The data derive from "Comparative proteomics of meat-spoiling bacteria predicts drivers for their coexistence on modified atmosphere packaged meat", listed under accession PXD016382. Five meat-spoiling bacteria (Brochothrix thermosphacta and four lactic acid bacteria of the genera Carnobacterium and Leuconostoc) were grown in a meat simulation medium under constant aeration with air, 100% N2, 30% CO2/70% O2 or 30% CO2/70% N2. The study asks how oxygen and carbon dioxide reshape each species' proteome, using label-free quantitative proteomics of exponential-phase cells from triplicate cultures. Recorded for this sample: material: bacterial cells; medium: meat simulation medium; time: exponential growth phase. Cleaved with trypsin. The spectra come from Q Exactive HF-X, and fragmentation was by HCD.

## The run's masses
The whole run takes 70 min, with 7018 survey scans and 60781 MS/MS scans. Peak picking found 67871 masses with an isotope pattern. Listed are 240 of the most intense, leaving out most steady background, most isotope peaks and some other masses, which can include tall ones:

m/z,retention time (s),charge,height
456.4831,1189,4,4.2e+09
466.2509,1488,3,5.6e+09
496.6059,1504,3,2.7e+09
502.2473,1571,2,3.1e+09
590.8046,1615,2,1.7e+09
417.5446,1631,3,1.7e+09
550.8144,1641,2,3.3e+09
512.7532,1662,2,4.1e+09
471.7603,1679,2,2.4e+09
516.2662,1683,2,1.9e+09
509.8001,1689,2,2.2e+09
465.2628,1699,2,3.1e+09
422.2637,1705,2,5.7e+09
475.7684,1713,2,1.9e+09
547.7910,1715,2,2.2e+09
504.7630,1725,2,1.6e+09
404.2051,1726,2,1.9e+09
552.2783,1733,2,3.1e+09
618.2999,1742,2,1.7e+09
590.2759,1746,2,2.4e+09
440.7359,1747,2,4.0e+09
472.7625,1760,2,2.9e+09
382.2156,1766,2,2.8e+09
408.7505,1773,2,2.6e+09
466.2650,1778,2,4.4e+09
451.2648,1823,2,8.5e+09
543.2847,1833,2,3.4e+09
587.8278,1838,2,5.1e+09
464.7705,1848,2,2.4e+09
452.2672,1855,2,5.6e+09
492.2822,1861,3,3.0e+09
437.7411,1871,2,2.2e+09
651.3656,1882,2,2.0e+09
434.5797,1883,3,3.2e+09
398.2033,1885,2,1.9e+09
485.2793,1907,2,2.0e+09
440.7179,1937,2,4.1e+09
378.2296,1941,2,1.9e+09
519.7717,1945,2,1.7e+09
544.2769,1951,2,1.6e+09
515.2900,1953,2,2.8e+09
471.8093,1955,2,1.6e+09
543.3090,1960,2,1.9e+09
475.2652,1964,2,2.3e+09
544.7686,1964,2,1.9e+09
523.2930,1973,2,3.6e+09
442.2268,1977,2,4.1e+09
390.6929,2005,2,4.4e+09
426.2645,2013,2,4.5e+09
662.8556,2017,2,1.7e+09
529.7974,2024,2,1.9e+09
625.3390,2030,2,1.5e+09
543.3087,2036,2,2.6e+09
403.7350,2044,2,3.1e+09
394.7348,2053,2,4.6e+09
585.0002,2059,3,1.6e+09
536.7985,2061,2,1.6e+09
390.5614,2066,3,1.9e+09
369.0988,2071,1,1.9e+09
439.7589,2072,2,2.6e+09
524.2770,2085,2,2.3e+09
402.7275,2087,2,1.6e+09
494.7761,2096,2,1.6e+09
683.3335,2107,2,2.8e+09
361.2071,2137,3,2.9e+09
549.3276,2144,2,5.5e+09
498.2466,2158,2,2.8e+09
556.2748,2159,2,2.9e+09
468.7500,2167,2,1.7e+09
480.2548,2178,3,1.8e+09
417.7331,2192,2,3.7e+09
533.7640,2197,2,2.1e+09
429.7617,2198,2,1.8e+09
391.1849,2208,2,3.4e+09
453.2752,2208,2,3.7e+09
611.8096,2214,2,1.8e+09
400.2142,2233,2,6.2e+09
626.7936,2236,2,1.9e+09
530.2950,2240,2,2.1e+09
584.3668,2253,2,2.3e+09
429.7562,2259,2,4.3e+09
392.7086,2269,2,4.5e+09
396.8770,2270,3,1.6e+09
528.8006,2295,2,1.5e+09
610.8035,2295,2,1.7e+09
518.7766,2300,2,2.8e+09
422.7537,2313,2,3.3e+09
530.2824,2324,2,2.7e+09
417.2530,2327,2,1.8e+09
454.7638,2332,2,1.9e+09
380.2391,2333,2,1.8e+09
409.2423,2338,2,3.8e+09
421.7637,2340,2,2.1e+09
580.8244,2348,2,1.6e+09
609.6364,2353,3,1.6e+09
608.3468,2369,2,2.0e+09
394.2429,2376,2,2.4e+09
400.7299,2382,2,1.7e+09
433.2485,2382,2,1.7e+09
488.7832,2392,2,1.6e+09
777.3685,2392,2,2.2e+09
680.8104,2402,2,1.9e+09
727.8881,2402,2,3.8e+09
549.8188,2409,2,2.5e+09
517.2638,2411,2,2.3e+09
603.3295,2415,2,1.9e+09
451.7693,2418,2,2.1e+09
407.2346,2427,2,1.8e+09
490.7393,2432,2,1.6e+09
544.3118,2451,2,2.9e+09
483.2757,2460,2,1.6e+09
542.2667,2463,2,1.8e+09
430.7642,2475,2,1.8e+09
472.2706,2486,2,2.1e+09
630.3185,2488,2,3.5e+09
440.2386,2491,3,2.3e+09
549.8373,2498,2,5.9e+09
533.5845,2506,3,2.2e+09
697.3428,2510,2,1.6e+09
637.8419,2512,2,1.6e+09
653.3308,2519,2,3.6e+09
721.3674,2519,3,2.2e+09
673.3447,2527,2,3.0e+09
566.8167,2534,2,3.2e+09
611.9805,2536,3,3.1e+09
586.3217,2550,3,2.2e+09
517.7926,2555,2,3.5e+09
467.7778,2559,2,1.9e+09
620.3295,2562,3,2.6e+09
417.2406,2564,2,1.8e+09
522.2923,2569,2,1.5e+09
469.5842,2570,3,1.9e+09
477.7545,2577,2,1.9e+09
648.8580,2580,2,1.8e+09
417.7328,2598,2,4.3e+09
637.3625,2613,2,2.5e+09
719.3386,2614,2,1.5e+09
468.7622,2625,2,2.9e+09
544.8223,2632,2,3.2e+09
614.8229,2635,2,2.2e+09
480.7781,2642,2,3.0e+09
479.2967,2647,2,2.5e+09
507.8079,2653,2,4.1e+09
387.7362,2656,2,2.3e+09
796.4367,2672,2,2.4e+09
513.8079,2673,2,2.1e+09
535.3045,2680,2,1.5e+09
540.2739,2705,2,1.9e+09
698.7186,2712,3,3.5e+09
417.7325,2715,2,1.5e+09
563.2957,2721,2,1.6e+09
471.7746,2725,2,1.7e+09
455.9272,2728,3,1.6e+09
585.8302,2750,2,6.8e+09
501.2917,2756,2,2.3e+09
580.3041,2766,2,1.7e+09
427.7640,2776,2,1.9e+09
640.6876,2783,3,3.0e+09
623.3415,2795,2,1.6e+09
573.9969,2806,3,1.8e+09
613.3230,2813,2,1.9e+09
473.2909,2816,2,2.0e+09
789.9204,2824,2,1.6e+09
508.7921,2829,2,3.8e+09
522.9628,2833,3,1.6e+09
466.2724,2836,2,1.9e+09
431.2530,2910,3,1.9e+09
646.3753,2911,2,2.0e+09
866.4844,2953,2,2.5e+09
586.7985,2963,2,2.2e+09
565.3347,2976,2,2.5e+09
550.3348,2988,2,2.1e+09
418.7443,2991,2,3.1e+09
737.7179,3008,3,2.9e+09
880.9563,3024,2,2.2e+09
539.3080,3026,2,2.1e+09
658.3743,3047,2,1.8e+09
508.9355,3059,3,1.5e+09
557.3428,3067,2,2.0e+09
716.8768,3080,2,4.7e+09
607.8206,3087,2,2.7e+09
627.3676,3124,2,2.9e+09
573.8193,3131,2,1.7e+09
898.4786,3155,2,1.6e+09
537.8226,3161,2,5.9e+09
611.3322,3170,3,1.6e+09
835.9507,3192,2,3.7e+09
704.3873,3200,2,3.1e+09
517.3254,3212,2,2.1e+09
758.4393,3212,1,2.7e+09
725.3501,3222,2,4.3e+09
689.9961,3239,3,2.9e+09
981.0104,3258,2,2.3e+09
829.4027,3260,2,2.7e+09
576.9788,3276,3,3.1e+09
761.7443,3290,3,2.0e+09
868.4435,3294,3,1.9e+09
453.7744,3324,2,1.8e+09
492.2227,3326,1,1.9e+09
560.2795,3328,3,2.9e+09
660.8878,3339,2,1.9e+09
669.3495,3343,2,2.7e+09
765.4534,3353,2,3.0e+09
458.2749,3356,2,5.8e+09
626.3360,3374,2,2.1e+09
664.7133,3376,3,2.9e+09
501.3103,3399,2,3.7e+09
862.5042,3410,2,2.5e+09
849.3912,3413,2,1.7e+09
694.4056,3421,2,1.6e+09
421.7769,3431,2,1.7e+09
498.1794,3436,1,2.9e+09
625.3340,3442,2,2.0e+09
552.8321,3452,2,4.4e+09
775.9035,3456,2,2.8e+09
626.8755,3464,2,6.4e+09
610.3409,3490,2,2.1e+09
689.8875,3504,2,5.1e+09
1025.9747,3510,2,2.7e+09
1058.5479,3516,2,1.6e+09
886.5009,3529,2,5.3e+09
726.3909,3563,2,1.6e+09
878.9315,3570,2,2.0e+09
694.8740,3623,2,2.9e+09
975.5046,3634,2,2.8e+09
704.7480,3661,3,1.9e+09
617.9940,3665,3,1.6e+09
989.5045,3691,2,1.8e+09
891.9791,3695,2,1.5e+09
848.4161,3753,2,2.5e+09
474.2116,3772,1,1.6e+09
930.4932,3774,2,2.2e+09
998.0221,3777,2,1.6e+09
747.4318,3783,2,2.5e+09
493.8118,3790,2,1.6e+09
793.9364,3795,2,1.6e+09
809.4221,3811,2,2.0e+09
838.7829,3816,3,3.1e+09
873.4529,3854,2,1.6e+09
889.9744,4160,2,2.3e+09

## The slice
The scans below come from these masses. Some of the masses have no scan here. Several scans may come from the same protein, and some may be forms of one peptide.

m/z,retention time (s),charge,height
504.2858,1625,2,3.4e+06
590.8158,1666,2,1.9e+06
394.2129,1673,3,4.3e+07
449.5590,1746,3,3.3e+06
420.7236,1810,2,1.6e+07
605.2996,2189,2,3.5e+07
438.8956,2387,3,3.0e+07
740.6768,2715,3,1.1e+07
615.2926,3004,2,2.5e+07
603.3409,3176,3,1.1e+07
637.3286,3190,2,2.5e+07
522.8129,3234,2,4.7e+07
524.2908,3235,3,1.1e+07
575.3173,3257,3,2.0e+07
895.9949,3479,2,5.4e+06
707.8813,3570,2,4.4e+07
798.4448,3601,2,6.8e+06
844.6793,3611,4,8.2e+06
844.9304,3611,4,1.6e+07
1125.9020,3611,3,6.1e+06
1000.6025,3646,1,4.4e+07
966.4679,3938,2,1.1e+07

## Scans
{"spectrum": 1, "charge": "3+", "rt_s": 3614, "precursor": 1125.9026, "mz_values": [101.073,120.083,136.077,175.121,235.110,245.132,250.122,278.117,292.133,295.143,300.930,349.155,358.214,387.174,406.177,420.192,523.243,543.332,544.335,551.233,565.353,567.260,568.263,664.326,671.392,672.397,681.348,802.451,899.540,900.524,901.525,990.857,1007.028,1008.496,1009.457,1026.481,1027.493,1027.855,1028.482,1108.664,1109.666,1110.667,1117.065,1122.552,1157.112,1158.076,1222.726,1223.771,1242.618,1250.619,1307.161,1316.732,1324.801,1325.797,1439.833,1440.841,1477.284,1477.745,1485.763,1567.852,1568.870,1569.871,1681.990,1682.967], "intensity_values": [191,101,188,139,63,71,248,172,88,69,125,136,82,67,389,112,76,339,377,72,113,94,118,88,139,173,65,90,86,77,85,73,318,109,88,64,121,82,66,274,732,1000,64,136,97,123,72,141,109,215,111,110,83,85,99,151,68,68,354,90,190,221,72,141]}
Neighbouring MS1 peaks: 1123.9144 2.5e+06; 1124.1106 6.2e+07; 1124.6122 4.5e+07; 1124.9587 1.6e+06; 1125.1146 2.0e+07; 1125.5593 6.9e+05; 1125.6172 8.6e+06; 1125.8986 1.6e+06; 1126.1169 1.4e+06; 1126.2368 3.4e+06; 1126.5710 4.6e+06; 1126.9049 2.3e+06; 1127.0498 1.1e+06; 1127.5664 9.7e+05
Assignments: 101.073 = imm Q; 120.083 = imm F; 136.077 = imm Y; 250.122 = a2; 278.117 = b2; 358.214 = PFL internal; 406.177 = b3; 565.353 = y5; 1122.552 = y20^2+; 1158.076 = y21^2+; 1242.618 = y11; 1250.619 = y23^2+; 1307.161 = y24^2+; 1485.763 = y27^2+
Best hit: NYQPFLLGQAGTESLTHYLGMQEMTPALHK
P(correct): 90%
Alternative assignments: nothing close

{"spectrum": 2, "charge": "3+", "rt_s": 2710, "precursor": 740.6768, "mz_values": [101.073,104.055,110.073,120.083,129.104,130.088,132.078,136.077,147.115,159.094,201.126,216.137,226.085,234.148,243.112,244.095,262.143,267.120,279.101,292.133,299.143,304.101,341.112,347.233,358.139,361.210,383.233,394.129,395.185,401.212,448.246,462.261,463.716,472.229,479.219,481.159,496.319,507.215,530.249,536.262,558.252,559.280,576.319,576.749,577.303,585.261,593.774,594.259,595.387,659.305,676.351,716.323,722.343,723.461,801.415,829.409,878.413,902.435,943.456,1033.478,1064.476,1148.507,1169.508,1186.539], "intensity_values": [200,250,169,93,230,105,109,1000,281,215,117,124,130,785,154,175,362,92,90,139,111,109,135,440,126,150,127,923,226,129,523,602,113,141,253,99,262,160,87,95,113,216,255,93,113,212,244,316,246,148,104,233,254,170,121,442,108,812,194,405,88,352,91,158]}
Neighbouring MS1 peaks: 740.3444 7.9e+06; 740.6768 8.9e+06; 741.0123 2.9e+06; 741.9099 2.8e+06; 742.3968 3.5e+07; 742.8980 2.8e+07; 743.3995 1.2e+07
Assignments: 101.073 = imm Q; 104.055 = imm M; 110.073 = imm H; 129.104 = y1-18; 130.088 = y1-17; 136.077 = imm Y; 147.115 = y1; 159.094 = imm W; 243.112 = NQ internal; 244.095 = QD internal; 262.143 = y2; 292.133 = YQ internal; 358.139 = NQD internal; 361.210 = y3; 395.185 = b3; 448.246 = y4; 463.716 = b8-17^2+; 472.229 = b8^2+; 536.262 = b9^2+; 558.252 = b4; 559.280 = y5-17; 585.261 = b10-17^2+; 593.774 = b10^2+; 659.305 = b5; 716.323 = b6; 722.343 = y6-17; 801.415 = a7; 829.409 = b7; 902.435 = y7; 943.456 = b8; 1033.478 = y8; 1148.507 = y9; 1169.508 = b10-17; 1186.539 = b10
Best hit: WAHYTGLNQDMYYQSVDK as its M+1 isotope
P(correct): 99%
Alternative assignments: nothing close

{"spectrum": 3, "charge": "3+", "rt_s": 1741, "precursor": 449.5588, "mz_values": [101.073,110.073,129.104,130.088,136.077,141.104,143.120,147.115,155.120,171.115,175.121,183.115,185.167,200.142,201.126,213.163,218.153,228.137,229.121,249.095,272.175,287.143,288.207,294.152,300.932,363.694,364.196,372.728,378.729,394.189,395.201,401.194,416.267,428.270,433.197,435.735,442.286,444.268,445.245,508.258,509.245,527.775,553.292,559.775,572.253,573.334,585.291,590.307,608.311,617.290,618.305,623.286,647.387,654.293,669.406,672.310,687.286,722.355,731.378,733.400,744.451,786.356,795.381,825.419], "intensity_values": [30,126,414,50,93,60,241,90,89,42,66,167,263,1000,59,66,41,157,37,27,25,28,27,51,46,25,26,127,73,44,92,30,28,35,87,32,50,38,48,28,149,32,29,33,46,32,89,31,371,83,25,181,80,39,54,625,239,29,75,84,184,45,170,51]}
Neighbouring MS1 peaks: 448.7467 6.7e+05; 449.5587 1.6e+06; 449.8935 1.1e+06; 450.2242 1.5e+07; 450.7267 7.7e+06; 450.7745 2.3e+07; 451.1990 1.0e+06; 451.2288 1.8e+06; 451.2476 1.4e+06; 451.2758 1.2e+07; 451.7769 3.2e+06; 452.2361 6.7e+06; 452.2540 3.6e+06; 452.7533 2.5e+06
Assignments: 110.073 = imm H; 129.104 = y1-18; 130.088 = y1-17; 147.115 = y1; 200.142 = y2-18; 201.126 = a2; 218.153 = y2; 229.121 = b2; 435.735 = y8^2+; 527.775 = y10-64^2+; 559.775 = y10^2+; 585.291 = y11-64^2+; 617.290 = y11^2+; 669.406 = y7-64; 733.400 = y7
Best hit: LDTM[Oxidation]HPSM[Oxidation]LAAK
P(correct): 90%
Alternative assignments: nothing close

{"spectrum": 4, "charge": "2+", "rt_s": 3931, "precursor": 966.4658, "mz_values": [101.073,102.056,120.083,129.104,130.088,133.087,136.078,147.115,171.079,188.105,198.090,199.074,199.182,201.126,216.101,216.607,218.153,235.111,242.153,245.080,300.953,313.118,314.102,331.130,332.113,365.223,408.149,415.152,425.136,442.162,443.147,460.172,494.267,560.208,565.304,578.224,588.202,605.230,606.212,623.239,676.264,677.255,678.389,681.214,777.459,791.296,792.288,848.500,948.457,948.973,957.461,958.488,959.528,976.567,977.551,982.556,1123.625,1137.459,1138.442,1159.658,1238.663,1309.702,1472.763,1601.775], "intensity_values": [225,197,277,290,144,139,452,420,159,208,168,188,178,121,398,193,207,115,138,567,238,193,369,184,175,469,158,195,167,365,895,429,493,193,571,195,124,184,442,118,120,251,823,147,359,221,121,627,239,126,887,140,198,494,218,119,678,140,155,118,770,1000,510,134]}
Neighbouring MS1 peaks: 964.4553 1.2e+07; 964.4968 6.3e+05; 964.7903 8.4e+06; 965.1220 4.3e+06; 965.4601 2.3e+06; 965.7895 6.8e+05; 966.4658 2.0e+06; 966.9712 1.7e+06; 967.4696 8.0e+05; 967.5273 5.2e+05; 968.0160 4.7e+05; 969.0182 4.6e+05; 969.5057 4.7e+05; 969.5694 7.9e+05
Assignments: 101.073 = a1; 102.056 = imm E; 120.083 = imm F; 129.104 = y1-18; 130.088 = y1-17; 136.078 = imm Y; 147.115 = y1; 188.105 = a2; 198.090 = b2-18; 199.074 = b2-17; 201.126 = y2-17; 216.101 = b2; 218.153 = y2; 235.111 = YA internal; 245.080 = DE internal; 313.118 = b3-18; 314.102 = b3-17; 331.130 = b3; 332.113 = SDE internal; 365.223 = y3; 408.149 = DEY internal; 442.162 = b4-18; 443.147 = b4-17; 460.172 = b4; 494.267 = y4; 565.304 = y5; 605.230 = b5-18; 606.212 = b5-17; 623.239 = b5; 676.264 = b6-18; 677.255 = b6-17; 678.389 = y6; 777.459 = y7; 791.296 = b7-18; 792.288 = b7-17; 848.500 = y8; 957.461 = prec-18^2+; 959.528 = y9-17; 976.567 = y9; 1123.625 = y10; 1137.459 = b10-18; 1138.442 = b10-17; 1238.663 = y11; 1309.702 = y12; 1472.763 = y13
Best hit: QSDEYADFQAVLAEFAK
P(correct): 99%
Alternative assignments: nothing close

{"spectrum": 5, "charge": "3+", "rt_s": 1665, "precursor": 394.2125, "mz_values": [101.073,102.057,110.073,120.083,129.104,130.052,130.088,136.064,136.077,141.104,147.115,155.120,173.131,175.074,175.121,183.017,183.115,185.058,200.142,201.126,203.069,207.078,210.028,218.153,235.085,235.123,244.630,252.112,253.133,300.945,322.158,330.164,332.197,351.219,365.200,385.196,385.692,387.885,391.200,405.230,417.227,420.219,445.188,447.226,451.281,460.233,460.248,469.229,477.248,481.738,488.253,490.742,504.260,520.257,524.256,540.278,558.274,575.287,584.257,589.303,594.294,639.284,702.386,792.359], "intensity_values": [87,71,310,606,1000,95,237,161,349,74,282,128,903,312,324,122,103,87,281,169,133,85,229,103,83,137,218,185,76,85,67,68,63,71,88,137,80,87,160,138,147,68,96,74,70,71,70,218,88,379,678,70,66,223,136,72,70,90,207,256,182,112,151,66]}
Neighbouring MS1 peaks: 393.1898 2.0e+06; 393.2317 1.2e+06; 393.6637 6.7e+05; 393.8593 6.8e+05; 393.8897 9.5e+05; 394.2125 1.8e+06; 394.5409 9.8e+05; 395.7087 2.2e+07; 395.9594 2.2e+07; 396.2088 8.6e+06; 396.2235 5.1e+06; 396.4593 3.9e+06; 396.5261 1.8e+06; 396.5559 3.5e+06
Assignments: 110.073 = imm H; 175.121 = y1; 200.142 = a2; 244.630 = y4^2+; 365.200 = INH internal; 391.200 = y3; 477.248 = y8^2+; 488.253 = y4; 589.303 = y5; 702.386 = y6
Best hit: NINHITPTDR
P(correct): 99%
Alternative assignments: nothing close

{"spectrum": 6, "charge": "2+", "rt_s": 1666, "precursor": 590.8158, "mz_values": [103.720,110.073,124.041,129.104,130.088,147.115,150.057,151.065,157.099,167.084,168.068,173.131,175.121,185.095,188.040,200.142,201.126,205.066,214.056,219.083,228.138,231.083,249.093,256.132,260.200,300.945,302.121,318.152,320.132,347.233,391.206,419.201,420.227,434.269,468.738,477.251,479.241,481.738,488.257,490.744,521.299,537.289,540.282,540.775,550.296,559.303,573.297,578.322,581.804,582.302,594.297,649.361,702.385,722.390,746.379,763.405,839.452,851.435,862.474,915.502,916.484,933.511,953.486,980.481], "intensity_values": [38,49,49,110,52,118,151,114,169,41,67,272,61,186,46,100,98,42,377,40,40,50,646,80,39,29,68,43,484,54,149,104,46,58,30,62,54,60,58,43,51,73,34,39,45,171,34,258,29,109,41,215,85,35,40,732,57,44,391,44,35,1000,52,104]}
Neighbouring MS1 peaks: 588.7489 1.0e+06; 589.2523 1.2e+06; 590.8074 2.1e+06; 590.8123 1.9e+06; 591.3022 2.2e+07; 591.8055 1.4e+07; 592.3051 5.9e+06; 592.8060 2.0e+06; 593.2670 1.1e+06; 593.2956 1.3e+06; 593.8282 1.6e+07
Assignments: 129.104 = y1-18; 130.088 = y1-17; 147.115 = y1; 260.200 = y2; 318.152 = b3; 347.233 = y3; 434.269 = y4; 521.299 = y5; 540.775 = y11^2+; 578.322 = y6; 581.804 = prec-17^2+; 582.302 = prec-17^2+ isotope; 649.361 = y7; 746.379 = y8-17; 763.405 = y8; 862.474 = y9; 915.502 = y10-18; 916.484 = y10-17; 933.511 = y10
Best hit: VM[Oxidation]AVNAGSSSLK as its M+1 isotope
P(correct): 90%
Alternative assignments: nothing close
Looks chimeric with: TVEEKFDNAK/2 at m/z 590.80, with 201.126 = b2; 594.297 = y5; 722.390 = y6; 851.435 = y7; 980.481 = y8

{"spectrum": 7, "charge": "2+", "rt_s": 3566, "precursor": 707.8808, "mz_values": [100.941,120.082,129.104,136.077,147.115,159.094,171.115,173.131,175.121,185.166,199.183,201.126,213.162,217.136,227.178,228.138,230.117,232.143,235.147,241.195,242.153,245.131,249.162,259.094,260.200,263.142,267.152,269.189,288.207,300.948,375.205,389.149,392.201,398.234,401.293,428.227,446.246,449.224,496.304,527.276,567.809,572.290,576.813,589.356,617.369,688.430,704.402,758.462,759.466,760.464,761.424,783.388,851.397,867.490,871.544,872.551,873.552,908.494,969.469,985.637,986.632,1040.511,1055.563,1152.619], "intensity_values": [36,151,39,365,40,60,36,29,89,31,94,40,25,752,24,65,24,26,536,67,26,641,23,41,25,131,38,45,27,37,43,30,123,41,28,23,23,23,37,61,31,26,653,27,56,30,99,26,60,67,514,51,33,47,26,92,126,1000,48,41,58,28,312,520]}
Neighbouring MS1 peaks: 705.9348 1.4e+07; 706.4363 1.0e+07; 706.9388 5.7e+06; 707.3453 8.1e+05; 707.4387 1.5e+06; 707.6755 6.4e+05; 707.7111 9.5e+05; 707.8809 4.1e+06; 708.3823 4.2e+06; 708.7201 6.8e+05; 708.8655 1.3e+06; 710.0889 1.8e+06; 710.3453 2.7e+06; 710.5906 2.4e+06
Assignments: 120.082 = imm F; 136.077 = imm Y; 175.121 = y1; 199.183 = LL-28 internal; 227.178 = LL internal; 235.147 = a2; 245.131 = b2-18; 263.142 = b2; 288.207 = y2; 392.201 = PFF internal; 401.293 = y3; 449.224 = PFFG internal; 567.809 = y10-18^2+; 576.813 = y10^2+; 617.369 = y5; 704.402 = y6; 761.424 = y7; 908.494 = y8; 1055.563 = y9; 1152.619 = y10
Best hit: YVPFFGSSELLR
P(correct): 99%
Alternative assignments: nothing close

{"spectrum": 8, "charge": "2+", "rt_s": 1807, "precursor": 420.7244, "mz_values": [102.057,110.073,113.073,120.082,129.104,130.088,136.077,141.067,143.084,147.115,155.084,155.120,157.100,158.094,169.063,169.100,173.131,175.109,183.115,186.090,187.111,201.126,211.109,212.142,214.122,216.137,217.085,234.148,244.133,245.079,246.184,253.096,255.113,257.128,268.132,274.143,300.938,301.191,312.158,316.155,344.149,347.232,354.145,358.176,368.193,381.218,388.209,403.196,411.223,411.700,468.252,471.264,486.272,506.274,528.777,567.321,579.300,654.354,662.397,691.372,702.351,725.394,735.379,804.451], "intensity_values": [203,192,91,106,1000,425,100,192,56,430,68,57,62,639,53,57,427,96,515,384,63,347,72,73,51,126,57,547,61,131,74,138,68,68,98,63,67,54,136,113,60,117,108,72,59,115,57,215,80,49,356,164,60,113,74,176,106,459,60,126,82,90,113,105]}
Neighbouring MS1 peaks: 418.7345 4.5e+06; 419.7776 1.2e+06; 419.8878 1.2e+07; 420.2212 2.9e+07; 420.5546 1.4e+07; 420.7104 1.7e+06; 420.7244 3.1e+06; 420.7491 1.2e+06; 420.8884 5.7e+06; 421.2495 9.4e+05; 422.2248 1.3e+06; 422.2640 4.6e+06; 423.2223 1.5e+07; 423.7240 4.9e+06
Assignments: 120.082 = imm F; 129.104 = y1-18; 130.088 = y1-17; 147.115 = y1; 158.094 = a2; 169.063 = b2-17; 186.090 = b2; 216.137 = y2-18; 234.148 = y2; 255.113 = b3-18; 274.143 = SVS internal; 381.218 = y3; 468.252 = y4; 567.321 = y5; 654.354 = y6; 725.394 = y7
Best hit: NASVSFSK as its M+1 isotope
P(correct): 99%
Alternative assignments: nothing close

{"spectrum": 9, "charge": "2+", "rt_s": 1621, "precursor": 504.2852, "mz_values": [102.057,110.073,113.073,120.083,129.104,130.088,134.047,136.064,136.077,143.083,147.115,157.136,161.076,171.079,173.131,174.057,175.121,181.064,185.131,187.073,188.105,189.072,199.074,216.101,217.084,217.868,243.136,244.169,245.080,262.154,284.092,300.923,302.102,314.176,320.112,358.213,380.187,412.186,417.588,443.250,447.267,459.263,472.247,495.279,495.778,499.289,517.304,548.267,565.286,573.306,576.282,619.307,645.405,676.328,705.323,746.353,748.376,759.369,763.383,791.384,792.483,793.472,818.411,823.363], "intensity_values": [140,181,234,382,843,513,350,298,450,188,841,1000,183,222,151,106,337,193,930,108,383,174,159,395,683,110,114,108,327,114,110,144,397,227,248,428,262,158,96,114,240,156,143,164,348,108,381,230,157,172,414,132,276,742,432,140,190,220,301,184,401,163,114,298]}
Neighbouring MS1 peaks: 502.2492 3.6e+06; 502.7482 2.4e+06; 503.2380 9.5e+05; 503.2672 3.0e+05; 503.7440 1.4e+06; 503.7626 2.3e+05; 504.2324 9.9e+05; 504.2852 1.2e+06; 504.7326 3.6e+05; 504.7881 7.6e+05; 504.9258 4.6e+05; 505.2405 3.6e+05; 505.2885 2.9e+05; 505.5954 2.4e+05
Assignments: 102.057 = imm E; 120.083 = imm F; 129.104 = y1-18; 130.088 = y1-17; 147.115 = y1; 188.105 = a2; 199.074 = b2-17; 216.101 = b2; 314.176 = EAI internal; 443.250 = y4-17; 447.267 = y8^2+; 495.279 = prec-18^2+; 495.778 = prec-17^2+; 499.289 = y5-18; 517.304 = y5; 645.405 = y6; 748.376 = b7; 792.483 = y7
Best hit: NTFKGEAIK
P(correct): 95%
Alternative assignments: nothing close

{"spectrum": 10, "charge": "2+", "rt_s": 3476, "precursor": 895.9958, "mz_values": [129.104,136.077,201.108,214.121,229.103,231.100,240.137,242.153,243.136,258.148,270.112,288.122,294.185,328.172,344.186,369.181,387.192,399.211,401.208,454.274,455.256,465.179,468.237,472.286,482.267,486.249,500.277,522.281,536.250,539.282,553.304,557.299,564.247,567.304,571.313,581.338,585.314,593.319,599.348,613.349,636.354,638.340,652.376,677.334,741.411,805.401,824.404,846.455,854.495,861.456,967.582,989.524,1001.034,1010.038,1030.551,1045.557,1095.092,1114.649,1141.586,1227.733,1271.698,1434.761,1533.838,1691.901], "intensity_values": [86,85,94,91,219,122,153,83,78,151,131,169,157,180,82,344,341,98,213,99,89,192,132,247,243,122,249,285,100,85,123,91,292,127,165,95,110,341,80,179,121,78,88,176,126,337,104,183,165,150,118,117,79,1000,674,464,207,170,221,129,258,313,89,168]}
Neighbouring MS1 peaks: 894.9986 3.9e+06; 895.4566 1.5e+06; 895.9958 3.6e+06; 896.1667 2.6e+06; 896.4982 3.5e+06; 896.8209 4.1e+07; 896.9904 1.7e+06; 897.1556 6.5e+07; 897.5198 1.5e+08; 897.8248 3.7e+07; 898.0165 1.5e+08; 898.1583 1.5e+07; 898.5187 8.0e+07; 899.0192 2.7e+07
Assignments: 465.179 = b4; 536.250 = a5; 564.247 = b5; 613.349 = y5; 677.334 = b6; 741.411 = y6; 824.404 = b7; 854.495 = y7; 967.582 = y8; 1114.649 = y9; 1227.733 = y10
Best hit: [Gln->pyro-Glu]-QHTDVLFIIQPVNQR
P(correct): 90%
Alternative assignments: nothing close

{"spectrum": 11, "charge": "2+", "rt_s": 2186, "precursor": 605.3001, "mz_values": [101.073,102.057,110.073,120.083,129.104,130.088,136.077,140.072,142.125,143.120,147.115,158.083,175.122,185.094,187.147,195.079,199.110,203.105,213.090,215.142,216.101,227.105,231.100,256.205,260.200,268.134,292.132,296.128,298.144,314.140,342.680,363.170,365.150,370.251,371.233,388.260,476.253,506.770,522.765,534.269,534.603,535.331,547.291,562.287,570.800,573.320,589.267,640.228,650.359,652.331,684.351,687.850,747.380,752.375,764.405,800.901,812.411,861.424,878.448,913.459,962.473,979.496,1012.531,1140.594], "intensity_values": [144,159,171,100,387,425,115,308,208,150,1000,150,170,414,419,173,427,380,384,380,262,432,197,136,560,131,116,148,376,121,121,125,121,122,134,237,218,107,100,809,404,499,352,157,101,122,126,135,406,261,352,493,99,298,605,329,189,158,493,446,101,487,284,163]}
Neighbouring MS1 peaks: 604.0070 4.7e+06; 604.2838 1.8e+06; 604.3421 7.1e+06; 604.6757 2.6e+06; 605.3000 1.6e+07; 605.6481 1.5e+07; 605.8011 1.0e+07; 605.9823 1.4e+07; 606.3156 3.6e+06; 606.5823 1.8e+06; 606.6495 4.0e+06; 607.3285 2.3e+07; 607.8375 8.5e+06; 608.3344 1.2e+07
Assignments: 101.073 = imm Q; 102.057 = a1; 120.083 = imm F; 129.104 = y1-18; 130.088 = y1-17; 147.115 = y1; 203.105 = a2; 213.090 = b2-18; 231.100 = b2; 260.200 = y2; 314.140 = b3-18; 370.251 = y3-18; 371.233 = y3-17; 388.260 = y3; 535.331 = y4; 650.359 = y5; 747.380 = y6-17; 764.405 = y6; 861.424 = y7-17; 878.448 = y7; 962.473 = y8-17; 979.496 = y8
Best hit: ETTNNDFQIK
P(correct): 99%
Alternative assignments: nothing close
Looks chimeric with: LTPEAYQVTQHAATER/3 at m/z 605.65, with 175.122 = y1; 215.142 = b2; 476.253 = y4; 547.291 = y5; 684.351 = y6; 812.411 = y7; 913.459 = y8; 1012.531 = y9; 1140.594 = y10

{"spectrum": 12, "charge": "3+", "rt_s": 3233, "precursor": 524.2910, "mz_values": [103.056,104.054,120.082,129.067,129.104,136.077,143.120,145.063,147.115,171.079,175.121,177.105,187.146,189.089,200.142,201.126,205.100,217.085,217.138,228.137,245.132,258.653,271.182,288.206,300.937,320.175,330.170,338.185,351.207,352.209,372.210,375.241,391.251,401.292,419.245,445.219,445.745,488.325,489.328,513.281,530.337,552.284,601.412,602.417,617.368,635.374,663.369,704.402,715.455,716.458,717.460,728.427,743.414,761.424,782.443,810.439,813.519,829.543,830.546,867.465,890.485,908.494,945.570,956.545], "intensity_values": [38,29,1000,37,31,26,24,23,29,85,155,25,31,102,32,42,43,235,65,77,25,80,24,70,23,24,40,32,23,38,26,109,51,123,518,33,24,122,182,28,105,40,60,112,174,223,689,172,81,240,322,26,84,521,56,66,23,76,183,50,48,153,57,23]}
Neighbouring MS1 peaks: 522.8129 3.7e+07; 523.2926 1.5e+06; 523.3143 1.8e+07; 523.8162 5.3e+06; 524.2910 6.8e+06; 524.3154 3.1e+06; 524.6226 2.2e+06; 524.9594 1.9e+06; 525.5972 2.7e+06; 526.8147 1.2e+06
Against scan 7, the neutral mass is about 156.10 Da heavier. The peaks in common include scan 7's y1, y2, y3, y5, y6, y7 and y8. Moved by the same mass: that scan's b2 to 419.245 (b3 here).
Assignments: 120.082 = imm F; 136.077 = imm Y; 145.063 = GS internal; 175.121 = y1; 177.105 = FG-28 internal; 205.100 = FG internal; 217.138 = PF-28 internal; 245.132 = PF internal; 258.653 = b4^2+; 271.182 = y2-17; 288.206 = y2; 320.175 = b2; 372.210 = y7-18^2+; 391.251 = a3; 401.292 = y3; 419.245 = b3; 445.745 = y8-18^2+; 530.337 = y4; 617.368 = y5; 635.374 = a5; 663.369 = b5; 704.402 = y6; 743.414 = y7-18; 761.424 = y7; 782.443 = a6; 810.439 = b6; 867.465 = b7; 890.485 = y8-18; 908.494 = y8
Best hit: RYVPFFGSSELLR
P(correct): 99%
Alternative assignments: nothing close
Looks chimeric with: TDINLLSLR/2 at m/z 522.81, with 217.085 = b2; 330.170 = b3; 375.241 = y3; 488.325 = y4; 601.412 = y5; 715.455 = y6

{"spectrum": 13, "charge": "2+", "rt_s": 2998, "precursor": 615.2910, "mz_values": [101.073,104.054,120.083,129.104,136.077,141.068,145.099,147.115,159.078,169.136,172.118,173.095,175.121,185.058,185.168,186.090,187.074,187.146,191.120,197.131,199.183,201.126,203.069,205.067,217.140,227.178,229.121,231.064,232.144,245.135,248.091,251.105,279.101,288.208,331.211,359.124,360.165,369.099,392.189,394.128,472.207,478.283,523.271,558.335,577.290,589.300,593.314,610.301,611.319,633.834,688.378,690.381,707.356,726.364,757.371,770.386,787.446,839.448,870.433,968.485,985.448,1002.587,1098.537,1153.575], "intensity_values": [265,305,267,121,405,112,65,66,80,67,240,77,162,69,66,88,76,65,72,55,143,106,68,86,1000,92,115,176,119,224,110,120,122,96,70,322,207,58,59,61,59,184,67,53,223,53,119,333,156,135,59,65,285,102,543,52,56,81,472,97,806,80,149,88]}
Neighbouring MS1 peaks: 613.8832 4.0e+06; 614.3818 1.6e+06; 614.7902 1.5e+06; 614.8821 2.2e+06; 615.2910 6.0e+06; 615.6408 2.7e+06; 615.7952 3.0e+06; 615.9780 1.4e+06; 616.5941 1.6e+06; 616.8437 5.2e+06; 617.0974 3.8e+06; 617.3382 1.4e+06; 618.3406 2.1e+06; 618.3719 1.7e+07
Assignments: 101.073 = imm Q; 120.083 = imm F; 175.121 = y1; 203.069 = a2; 231.064 = b2; 359.124 = b3; 472.207 = b4; 523.271 = y4; 610.301 = y5; 757.371 = y6
Best hit: DDQLFSNFSR as its M+1 isotope
P(correct): 99%
Alternative assignments: nothing close

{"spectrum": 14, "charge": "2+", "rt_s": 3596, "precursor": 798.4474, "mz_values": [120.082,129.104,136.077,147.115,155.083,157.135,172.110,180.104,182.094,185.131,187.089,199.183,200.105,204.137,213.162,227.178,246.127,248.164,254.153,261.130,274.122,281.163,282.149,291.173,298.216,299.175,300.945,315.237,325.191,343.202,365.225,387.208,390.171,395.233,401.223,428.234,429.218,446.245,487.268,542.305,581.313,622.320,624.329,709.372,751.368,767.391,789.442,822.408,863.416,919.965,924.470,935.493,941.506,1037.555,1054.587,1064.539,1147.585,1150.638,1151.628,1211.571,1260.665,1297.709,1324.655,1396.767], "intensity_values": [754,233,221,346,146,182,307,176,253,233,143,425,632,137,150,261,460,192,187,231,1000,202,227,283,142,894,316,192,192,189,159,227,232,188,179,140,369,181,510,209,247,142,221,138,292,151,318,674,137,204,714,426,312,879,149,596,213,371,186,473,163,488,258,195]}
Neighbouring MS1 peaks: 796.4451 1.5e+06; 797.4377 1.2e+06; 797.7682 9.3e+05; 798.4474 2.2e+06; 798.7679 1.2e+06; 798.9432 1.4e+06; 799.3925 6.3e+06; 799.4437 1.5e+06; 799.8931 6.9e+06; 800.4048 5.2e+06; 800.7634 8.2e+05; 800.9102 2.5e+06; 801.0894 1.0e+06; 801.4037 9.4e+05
Assignments: 120.082 = imm F; 129.104 = y1-18; 147.115 = y1; 172.110 = a2; 182.094 = b2-18; 199.183 = II-28 internal; 200.105 = b2; 227.178 = II internal; 248.164 = y2; 281.163 = b3-18; 282.149 = b3-17; 299.175 = b3; 395.233 = y3; 428.234 = b4-18; 429.218 = b4-17; 446.245 = b4; 542.305 = b5-17; 581.313 = y4; 709.372 = y5; 789.442 = prec-18^2+; 924.470 = y7; 1037.555 = y8; 1150.638 = y9; 1297.709 = y10; 1396.767 = y11
Best hit: QAVFIISQQWFTK
P(correct): 90%
Alternative assignments: nothing close
Looks chimeric with: SWLM[Oxidation]ELAEEQFAK/2 at m/z 799.39, with 274.122 = b2; 365.225 = y3; 387.208 = b3; 751.368 = y6; 822.408 = y7; 935.493 = y8; 1064.539 = y9; 1211.571 = y10; 1324.655 = y11

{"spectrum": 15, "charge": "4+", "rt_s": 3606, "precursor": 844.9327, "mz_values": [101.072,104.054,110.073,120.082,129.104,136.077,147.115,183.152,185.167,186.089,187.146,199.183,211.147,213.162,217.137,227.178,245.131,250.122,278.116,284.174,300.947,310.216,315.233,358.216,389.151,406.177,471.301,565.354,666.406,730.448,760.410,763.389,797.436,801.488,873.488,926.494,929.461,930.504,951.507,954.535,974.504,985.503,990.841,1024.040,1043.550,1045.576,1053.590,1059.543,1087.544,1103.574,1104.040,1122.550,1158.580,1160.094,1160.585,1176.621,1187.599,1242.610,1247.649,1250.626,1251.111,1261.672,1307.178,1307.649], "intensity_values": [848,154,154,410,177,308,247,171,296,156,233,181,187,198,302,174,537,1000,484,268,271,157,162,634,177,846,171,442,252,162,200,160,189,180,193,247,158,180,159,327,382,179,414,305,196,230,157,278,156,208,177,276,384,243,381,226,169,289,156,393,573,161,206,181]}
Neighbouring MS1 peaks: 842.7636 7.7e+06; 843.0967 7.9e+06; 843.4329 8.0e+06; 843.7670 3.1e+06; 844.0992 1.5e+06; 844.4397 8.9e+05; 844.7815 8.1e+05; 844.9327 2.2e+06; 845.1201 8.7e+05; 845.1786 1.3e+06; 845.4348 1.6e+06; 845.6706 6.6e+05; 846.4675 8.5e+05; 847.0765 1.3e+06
Assignments: 101.072 = imm Q; 104.054 = imm M; 110.073 = imm H; 120.082 = imm F; 129.104 = y1-18; 136.077 = imm Y; 147.115 = y1; 250.122 = a2; 278.116 = b2; 284.174 = y2; 358.216 = PFL internal; 389.151 = b3-17; 406.177 = b3; 471.301 = PFLL internal; 565.354 = y5; 666.406 = y6; 763.389 = b6; 797.436 = y7; 926.494 = y8; 929.461 = b17^2+; 990.841 = y27^3+; 1043.550 = b9-18; 1087.544 = b20-17^2+; 1122.550 = y20^2+; 1242.610 = y11; 1250.626 = y23^2+; 1307.178 = y24^2+
Best hit: NYQPFLLGQAGTESLTHYLGMQEMTPALHK as its M+1 isotope
P(correct): 85%
Alternative assignments: nothing close

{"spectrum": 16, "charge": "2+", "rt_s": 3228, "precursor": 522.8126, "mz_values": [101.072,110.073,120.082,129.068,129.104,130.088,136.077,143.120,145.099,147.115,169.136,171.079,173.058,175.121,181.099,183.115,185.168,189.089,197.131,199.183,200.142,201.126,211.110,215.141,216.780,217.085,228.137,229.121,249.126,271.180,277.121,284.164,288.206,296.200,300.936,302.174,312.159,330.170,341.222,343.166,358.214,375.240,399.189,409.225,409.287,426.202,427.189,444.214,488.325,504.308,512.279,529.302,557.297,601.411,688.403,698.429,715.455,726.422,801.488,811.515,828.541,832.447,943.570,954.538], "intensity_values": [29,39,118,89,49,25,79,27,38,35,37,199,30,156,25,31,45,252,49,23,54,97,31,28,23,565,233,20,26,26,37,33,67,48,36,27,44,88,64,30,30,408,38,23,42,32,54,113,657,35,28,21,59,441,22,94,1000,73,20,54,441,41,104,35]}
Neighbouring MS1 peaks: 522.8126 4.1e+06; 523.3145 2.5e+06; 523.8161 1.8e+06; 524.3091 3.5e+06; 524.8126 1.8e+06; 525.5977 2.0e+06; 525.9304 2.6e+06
Assignments: 175.121 = y1; 183.115 = LS-18 internal; 189.089 = a2; 200.142 = IN-28 internal; 201.126 = LS internal; 217.085 = b2; 228.137 = IN internal; 229.121 = DI internal; 271.180 = y2-17; 288.206 = y2; 302.174 = a3; 312.159 = b3-18; 330.170 = b3; 341.222 = INL internal; 343.166 = DIN internal; 358.214 = y3-17; 375.240 = y3; 426.202 = b4-18; 427.189 = b4-17; 444.214 = b4; 488.325 = y4; 529.302 = a5; 557.297 = b5; 601.411 = y5; 698.429 = y6-17; 715.455 = y6; 811.515 = y7-17; 828.541 = y7; 943.570 = y8
Best hit: TDINLLSLR
P(correct): 99%
Alternative assignments: nothing close

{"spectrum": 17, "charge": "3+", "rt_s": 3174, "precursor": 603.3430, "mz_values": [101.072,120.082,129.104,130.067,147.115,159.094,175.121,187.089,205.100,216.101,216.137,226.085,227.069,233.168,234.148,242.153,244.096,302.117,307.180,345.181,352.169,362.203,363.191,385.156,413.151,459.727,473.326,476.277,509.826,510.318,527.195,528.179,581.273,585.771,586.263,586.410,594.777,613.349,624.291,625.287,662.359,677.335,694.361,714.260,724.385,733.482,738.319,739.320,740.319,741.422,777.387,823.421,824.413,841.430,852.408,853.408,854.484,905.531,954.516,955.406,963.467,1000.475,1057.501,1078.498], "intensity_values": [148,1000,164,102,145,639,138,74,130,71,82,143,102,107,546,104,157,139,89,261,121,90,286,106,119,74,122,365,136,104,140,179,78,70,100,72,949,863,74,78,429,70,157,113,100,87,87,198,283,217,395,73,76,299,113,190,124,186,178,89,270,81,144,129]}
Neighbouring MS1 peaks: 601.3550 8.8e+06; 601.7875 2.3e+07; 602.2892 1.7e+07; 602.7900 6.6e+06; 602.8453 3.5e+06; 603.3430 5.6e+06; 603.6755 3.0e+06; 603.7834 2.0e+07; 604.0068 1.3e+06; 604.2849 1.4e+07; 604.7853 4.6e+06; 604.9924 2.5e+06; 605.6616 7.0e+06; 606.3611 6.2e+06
Against scan 10, the neutral mass is about 17.03 Da heavier. Recurring here: scan 10's y5. Shifted by that mass: that scan's b5 to 581.273, b6 to 694.361, b7 to 841.430.
Assignments: 101.072 = a1; 120.082 = imm F; 175.121 = y1; 307.180 = y5^2+; 581.273 = b5; 613.349 = y5; 677.335 = b6-17; 694.361 = b6; 724.385 = y6-17; 823.421 = b7-18; 841.430 = b7; 954.516 = b8
Best hit: QHTDVLFIIQPVNQR
P(correct): 90%
Alternative assignments: nothing close
Looks chimeric with: QDWDWLESK/2 at m/z 603.78, with 147.115 = y1; 234.148 = y2; 244.096 = b2; 363.191 = y3; 476.277 = y4; 662.359 = y5; 777.387 = y6; 963.467 = y7; 1078.498 = y8

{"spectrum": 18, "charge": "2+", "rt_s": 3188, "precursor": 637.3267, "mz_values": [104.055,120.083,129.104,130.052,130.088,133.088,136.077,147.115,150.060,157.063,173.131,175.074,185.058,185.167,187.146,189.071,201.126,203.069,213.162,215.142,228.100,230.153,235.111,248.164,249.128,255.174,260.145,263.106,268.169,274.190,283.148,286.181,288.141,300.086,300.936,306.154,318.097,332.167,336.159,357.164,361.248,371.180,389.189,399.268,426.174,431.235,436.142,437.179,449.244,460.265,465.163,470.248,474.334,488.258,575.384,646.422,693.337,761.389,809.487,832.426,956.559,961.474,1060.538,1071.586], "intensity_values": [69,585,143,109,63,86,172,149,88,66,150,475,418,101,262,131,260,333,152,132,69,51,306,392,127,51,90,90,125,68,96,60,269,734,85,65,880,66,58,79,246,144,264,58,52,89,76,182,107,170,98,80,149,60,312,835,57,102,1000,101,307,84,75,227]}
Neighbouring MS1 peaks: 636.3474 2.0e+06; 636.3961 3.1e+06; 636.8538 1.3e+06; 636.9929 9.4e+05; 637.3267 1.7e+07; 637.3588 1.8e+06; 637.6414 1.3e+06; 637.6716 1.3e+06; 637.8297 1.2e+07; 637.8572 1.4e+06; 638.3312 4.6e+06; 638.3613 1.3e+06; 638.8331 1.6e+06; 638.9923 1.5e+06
Assignments: 120.083 = imm F; 129.104 = y1-18; 130.088 = y1-17; 136.077 = imm Y; 147.115 = y1; 175.074 = a2; 185.058 = b2-18; 187.146 = TL-28 internal; 203.069 = b2; 215.142 = TL internal; 230.153 = y2-18; 235.111 = YA internal; 248.164 = y2; 263.106 = DF internal; 268.169 = ATL-18 internal; 286.181 = ATL internal; 300.086 = b3-18; 318.097 = b3; 336.159 = YAT internal; 361.248 = y3; 399.268 = ATLI internal; 426.174 = DFY internal; 449.244 = YATL internal; 465.163 = b4; 474.334 = y4; 575.384 = y5; 646.422 = y6; 809.487 = y7; 956.559 = y8; 1071.586 = y9
Best hit: DSDFYATLITK
P(correct): 99%
Alternative assignments: nothing close

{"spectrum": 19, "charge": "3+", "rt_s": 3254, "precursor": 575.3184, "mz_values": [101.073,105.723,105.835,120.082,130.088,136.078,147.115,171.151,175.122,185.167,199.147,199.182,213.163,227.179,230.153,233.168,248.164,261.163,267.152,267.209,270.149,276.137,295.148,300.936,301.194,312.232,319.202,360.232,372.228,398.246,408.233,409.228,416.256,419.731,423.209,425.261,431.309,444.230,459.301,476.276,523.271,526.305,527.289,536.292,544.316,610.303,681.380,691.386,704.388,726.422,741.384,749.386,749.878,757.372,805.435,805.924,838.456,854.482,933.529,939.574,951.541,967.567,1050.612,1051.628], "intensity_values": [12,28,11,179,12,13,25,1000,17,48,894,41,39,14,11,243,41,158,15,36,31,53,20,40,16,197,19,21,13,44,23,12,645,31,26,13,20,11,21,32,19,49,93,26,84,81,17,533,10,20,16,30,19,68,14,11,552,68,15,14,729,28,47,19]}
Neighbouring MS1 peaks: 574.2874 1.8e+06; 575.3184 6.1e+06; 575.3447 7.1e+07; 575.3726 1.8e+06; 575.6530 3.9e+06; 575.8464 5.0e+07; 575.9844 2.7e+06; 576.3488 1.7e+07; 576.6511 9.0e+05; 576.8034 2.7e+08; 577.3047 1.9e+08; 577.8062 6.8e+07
Assignments: 101.073 = imm Q; 120.082 = imm F; 175.122 = y1; 199.182 = a2; 227.179 = b2; 409.228 = y3; 523.271 = y4; 610.303 = y5; 726.422 = b6; 749.386 = y12^2+; 757.372 = y6; 805.924 = y13^2+; 854.482 = b7; 939.574 = a8; 967.567 = b8
Best hit: LLLRDDQLFSNFSR
P(correct): 90%
Alternative assignments: nothing close
Looks chimeric with: VVLFFQPATK/2 at m/z 575.34, with 147.115 = y1; 199.147 = b2; 248.164 = y2; 312.232 = b3; 319.202 = y3; 416.256 = y4; 459.301 = b4; 544.316 = y5; 691.386 = y6; 838.456 = y7; 951.541 = y8; 1050.612 = y9

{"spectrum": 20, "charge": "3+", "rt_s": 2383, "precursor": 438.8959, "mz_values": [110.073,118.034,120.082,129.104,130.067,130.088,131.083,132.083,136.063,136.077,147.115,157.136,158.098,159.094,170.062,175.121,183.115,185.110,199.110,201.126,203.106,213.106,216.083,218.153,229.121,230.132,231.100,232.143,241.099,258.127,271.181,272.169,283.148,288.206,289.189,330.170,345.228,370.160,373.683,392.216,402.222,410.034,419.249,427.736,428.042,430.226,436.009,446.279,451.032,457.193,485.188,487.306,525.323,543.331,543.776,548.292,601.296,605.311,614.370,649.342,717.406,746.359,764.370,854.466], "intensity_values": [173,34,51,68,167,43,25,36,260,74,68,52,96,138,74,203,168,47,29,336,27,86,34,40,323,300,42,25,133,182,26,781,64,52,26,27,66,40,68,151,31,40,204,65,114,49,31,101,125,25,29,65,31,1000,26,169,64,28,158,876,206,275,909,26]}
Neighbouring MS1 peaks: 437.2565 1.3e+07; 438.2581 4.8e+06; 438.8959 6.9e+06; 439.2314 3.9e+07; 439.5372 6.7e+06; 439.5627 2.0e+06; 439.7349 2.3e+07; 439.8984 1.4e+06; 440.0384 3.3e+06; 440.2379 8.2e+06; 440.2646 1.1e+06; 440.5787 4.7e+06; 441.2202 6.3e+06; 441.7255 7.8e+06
Compared with scan 3, this peptide measures about 31.99 Da lighter. Recurring here: scan 3's b2, y1 and y2. Moved by the same mass, divided by the ion's charge: that scan's y10^2+ to 543.776, y11^2+ to 601.296.
Assignments: 110.073 = imm H; 129.104 = y1-18; 130.088 = y1-17; 147.115 = y1; 201.126 = a2; 218.153 = y2; 229.121 = b2; 271.181 = y3-18; 289.189 = y3; 330.170 = b3; 427.736 = y8^2+; 543.776 = y10^2+; 601.296 = y11^2+; 717.406 = y7; 854.466 = y8
Best hit: LDTMHPSMLAAK
P(correct): 99%
Alternative assignments: nothing close

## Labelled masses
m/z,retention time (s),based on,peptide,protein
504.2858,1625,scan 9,NTFKGEAIK,dltD
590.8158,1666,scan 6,VM[Oxidation]AVNAGSSSLK as its M+1 isotope,ackA
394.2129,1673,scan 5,NINHITPTDR,dltD
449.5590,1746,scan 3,LDTM[Oxidation]HPSM[Oxidation]LAAK,dltD
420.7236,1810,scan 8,NASVSFSK as its M+1 isotope,dltD
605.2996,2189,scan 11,ETTNNDFQIK,dltD
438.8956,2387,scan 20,LDTMHPSMLAAK,dltD
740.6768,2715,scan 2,WAHYTGLNQDMYYQSVDK as its M+1 isotope,dltD
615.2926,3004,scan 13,DDQLFSNFSR as its M+1 isotope,dltD
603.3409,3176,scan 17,QHTDVLFIIQPVNQR,dltD
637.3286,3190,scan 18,DSDFYATLITK,dltD
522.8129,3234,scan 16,TDINLLSLR,dltD
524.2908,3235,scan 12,RYVPFFGSSELLR,dltD
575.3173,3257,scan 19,LLLRDDQLFSNFSR,dltD
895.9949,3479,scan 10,[Gln->pyro-Glu]-QHTDVLFIIQPVNQR,dltD
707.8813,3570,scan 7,YVPFFGSSELLR,dltD
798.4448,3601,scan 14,QAVFIISQQWFTK,dltD
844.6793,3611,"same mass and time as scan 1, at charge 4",NYQPFLLGQAGTESLTHYLGMQEMTPALHK,dltD
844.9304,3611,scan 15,NYQPFLLGQAGTESLTHYLGMQEMTPALHK as its M+1 isotope,dltD
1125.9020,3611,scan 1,NYQPFLLGQAGTESLTHYLGMQEMTPALHK,dltD
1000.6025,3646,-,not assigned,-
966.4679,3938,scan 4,QSDEYADFQAVLAEFAK,dltD

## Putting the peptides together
- Scans 1, 2, 3, 4, 5, 7, 8, 9, 10, 11, 12, 13, 14, 15, 16, 17, 18, 19 and 20: 16 peptides of Protein DltD (dltD, A0AB35FYD7). These scans cover residues 40-56, 66-90, 94-123, 125-137, 159-168, 182-192, 202-210, 213-226, 261-270 and 296-345 of its 427 residues.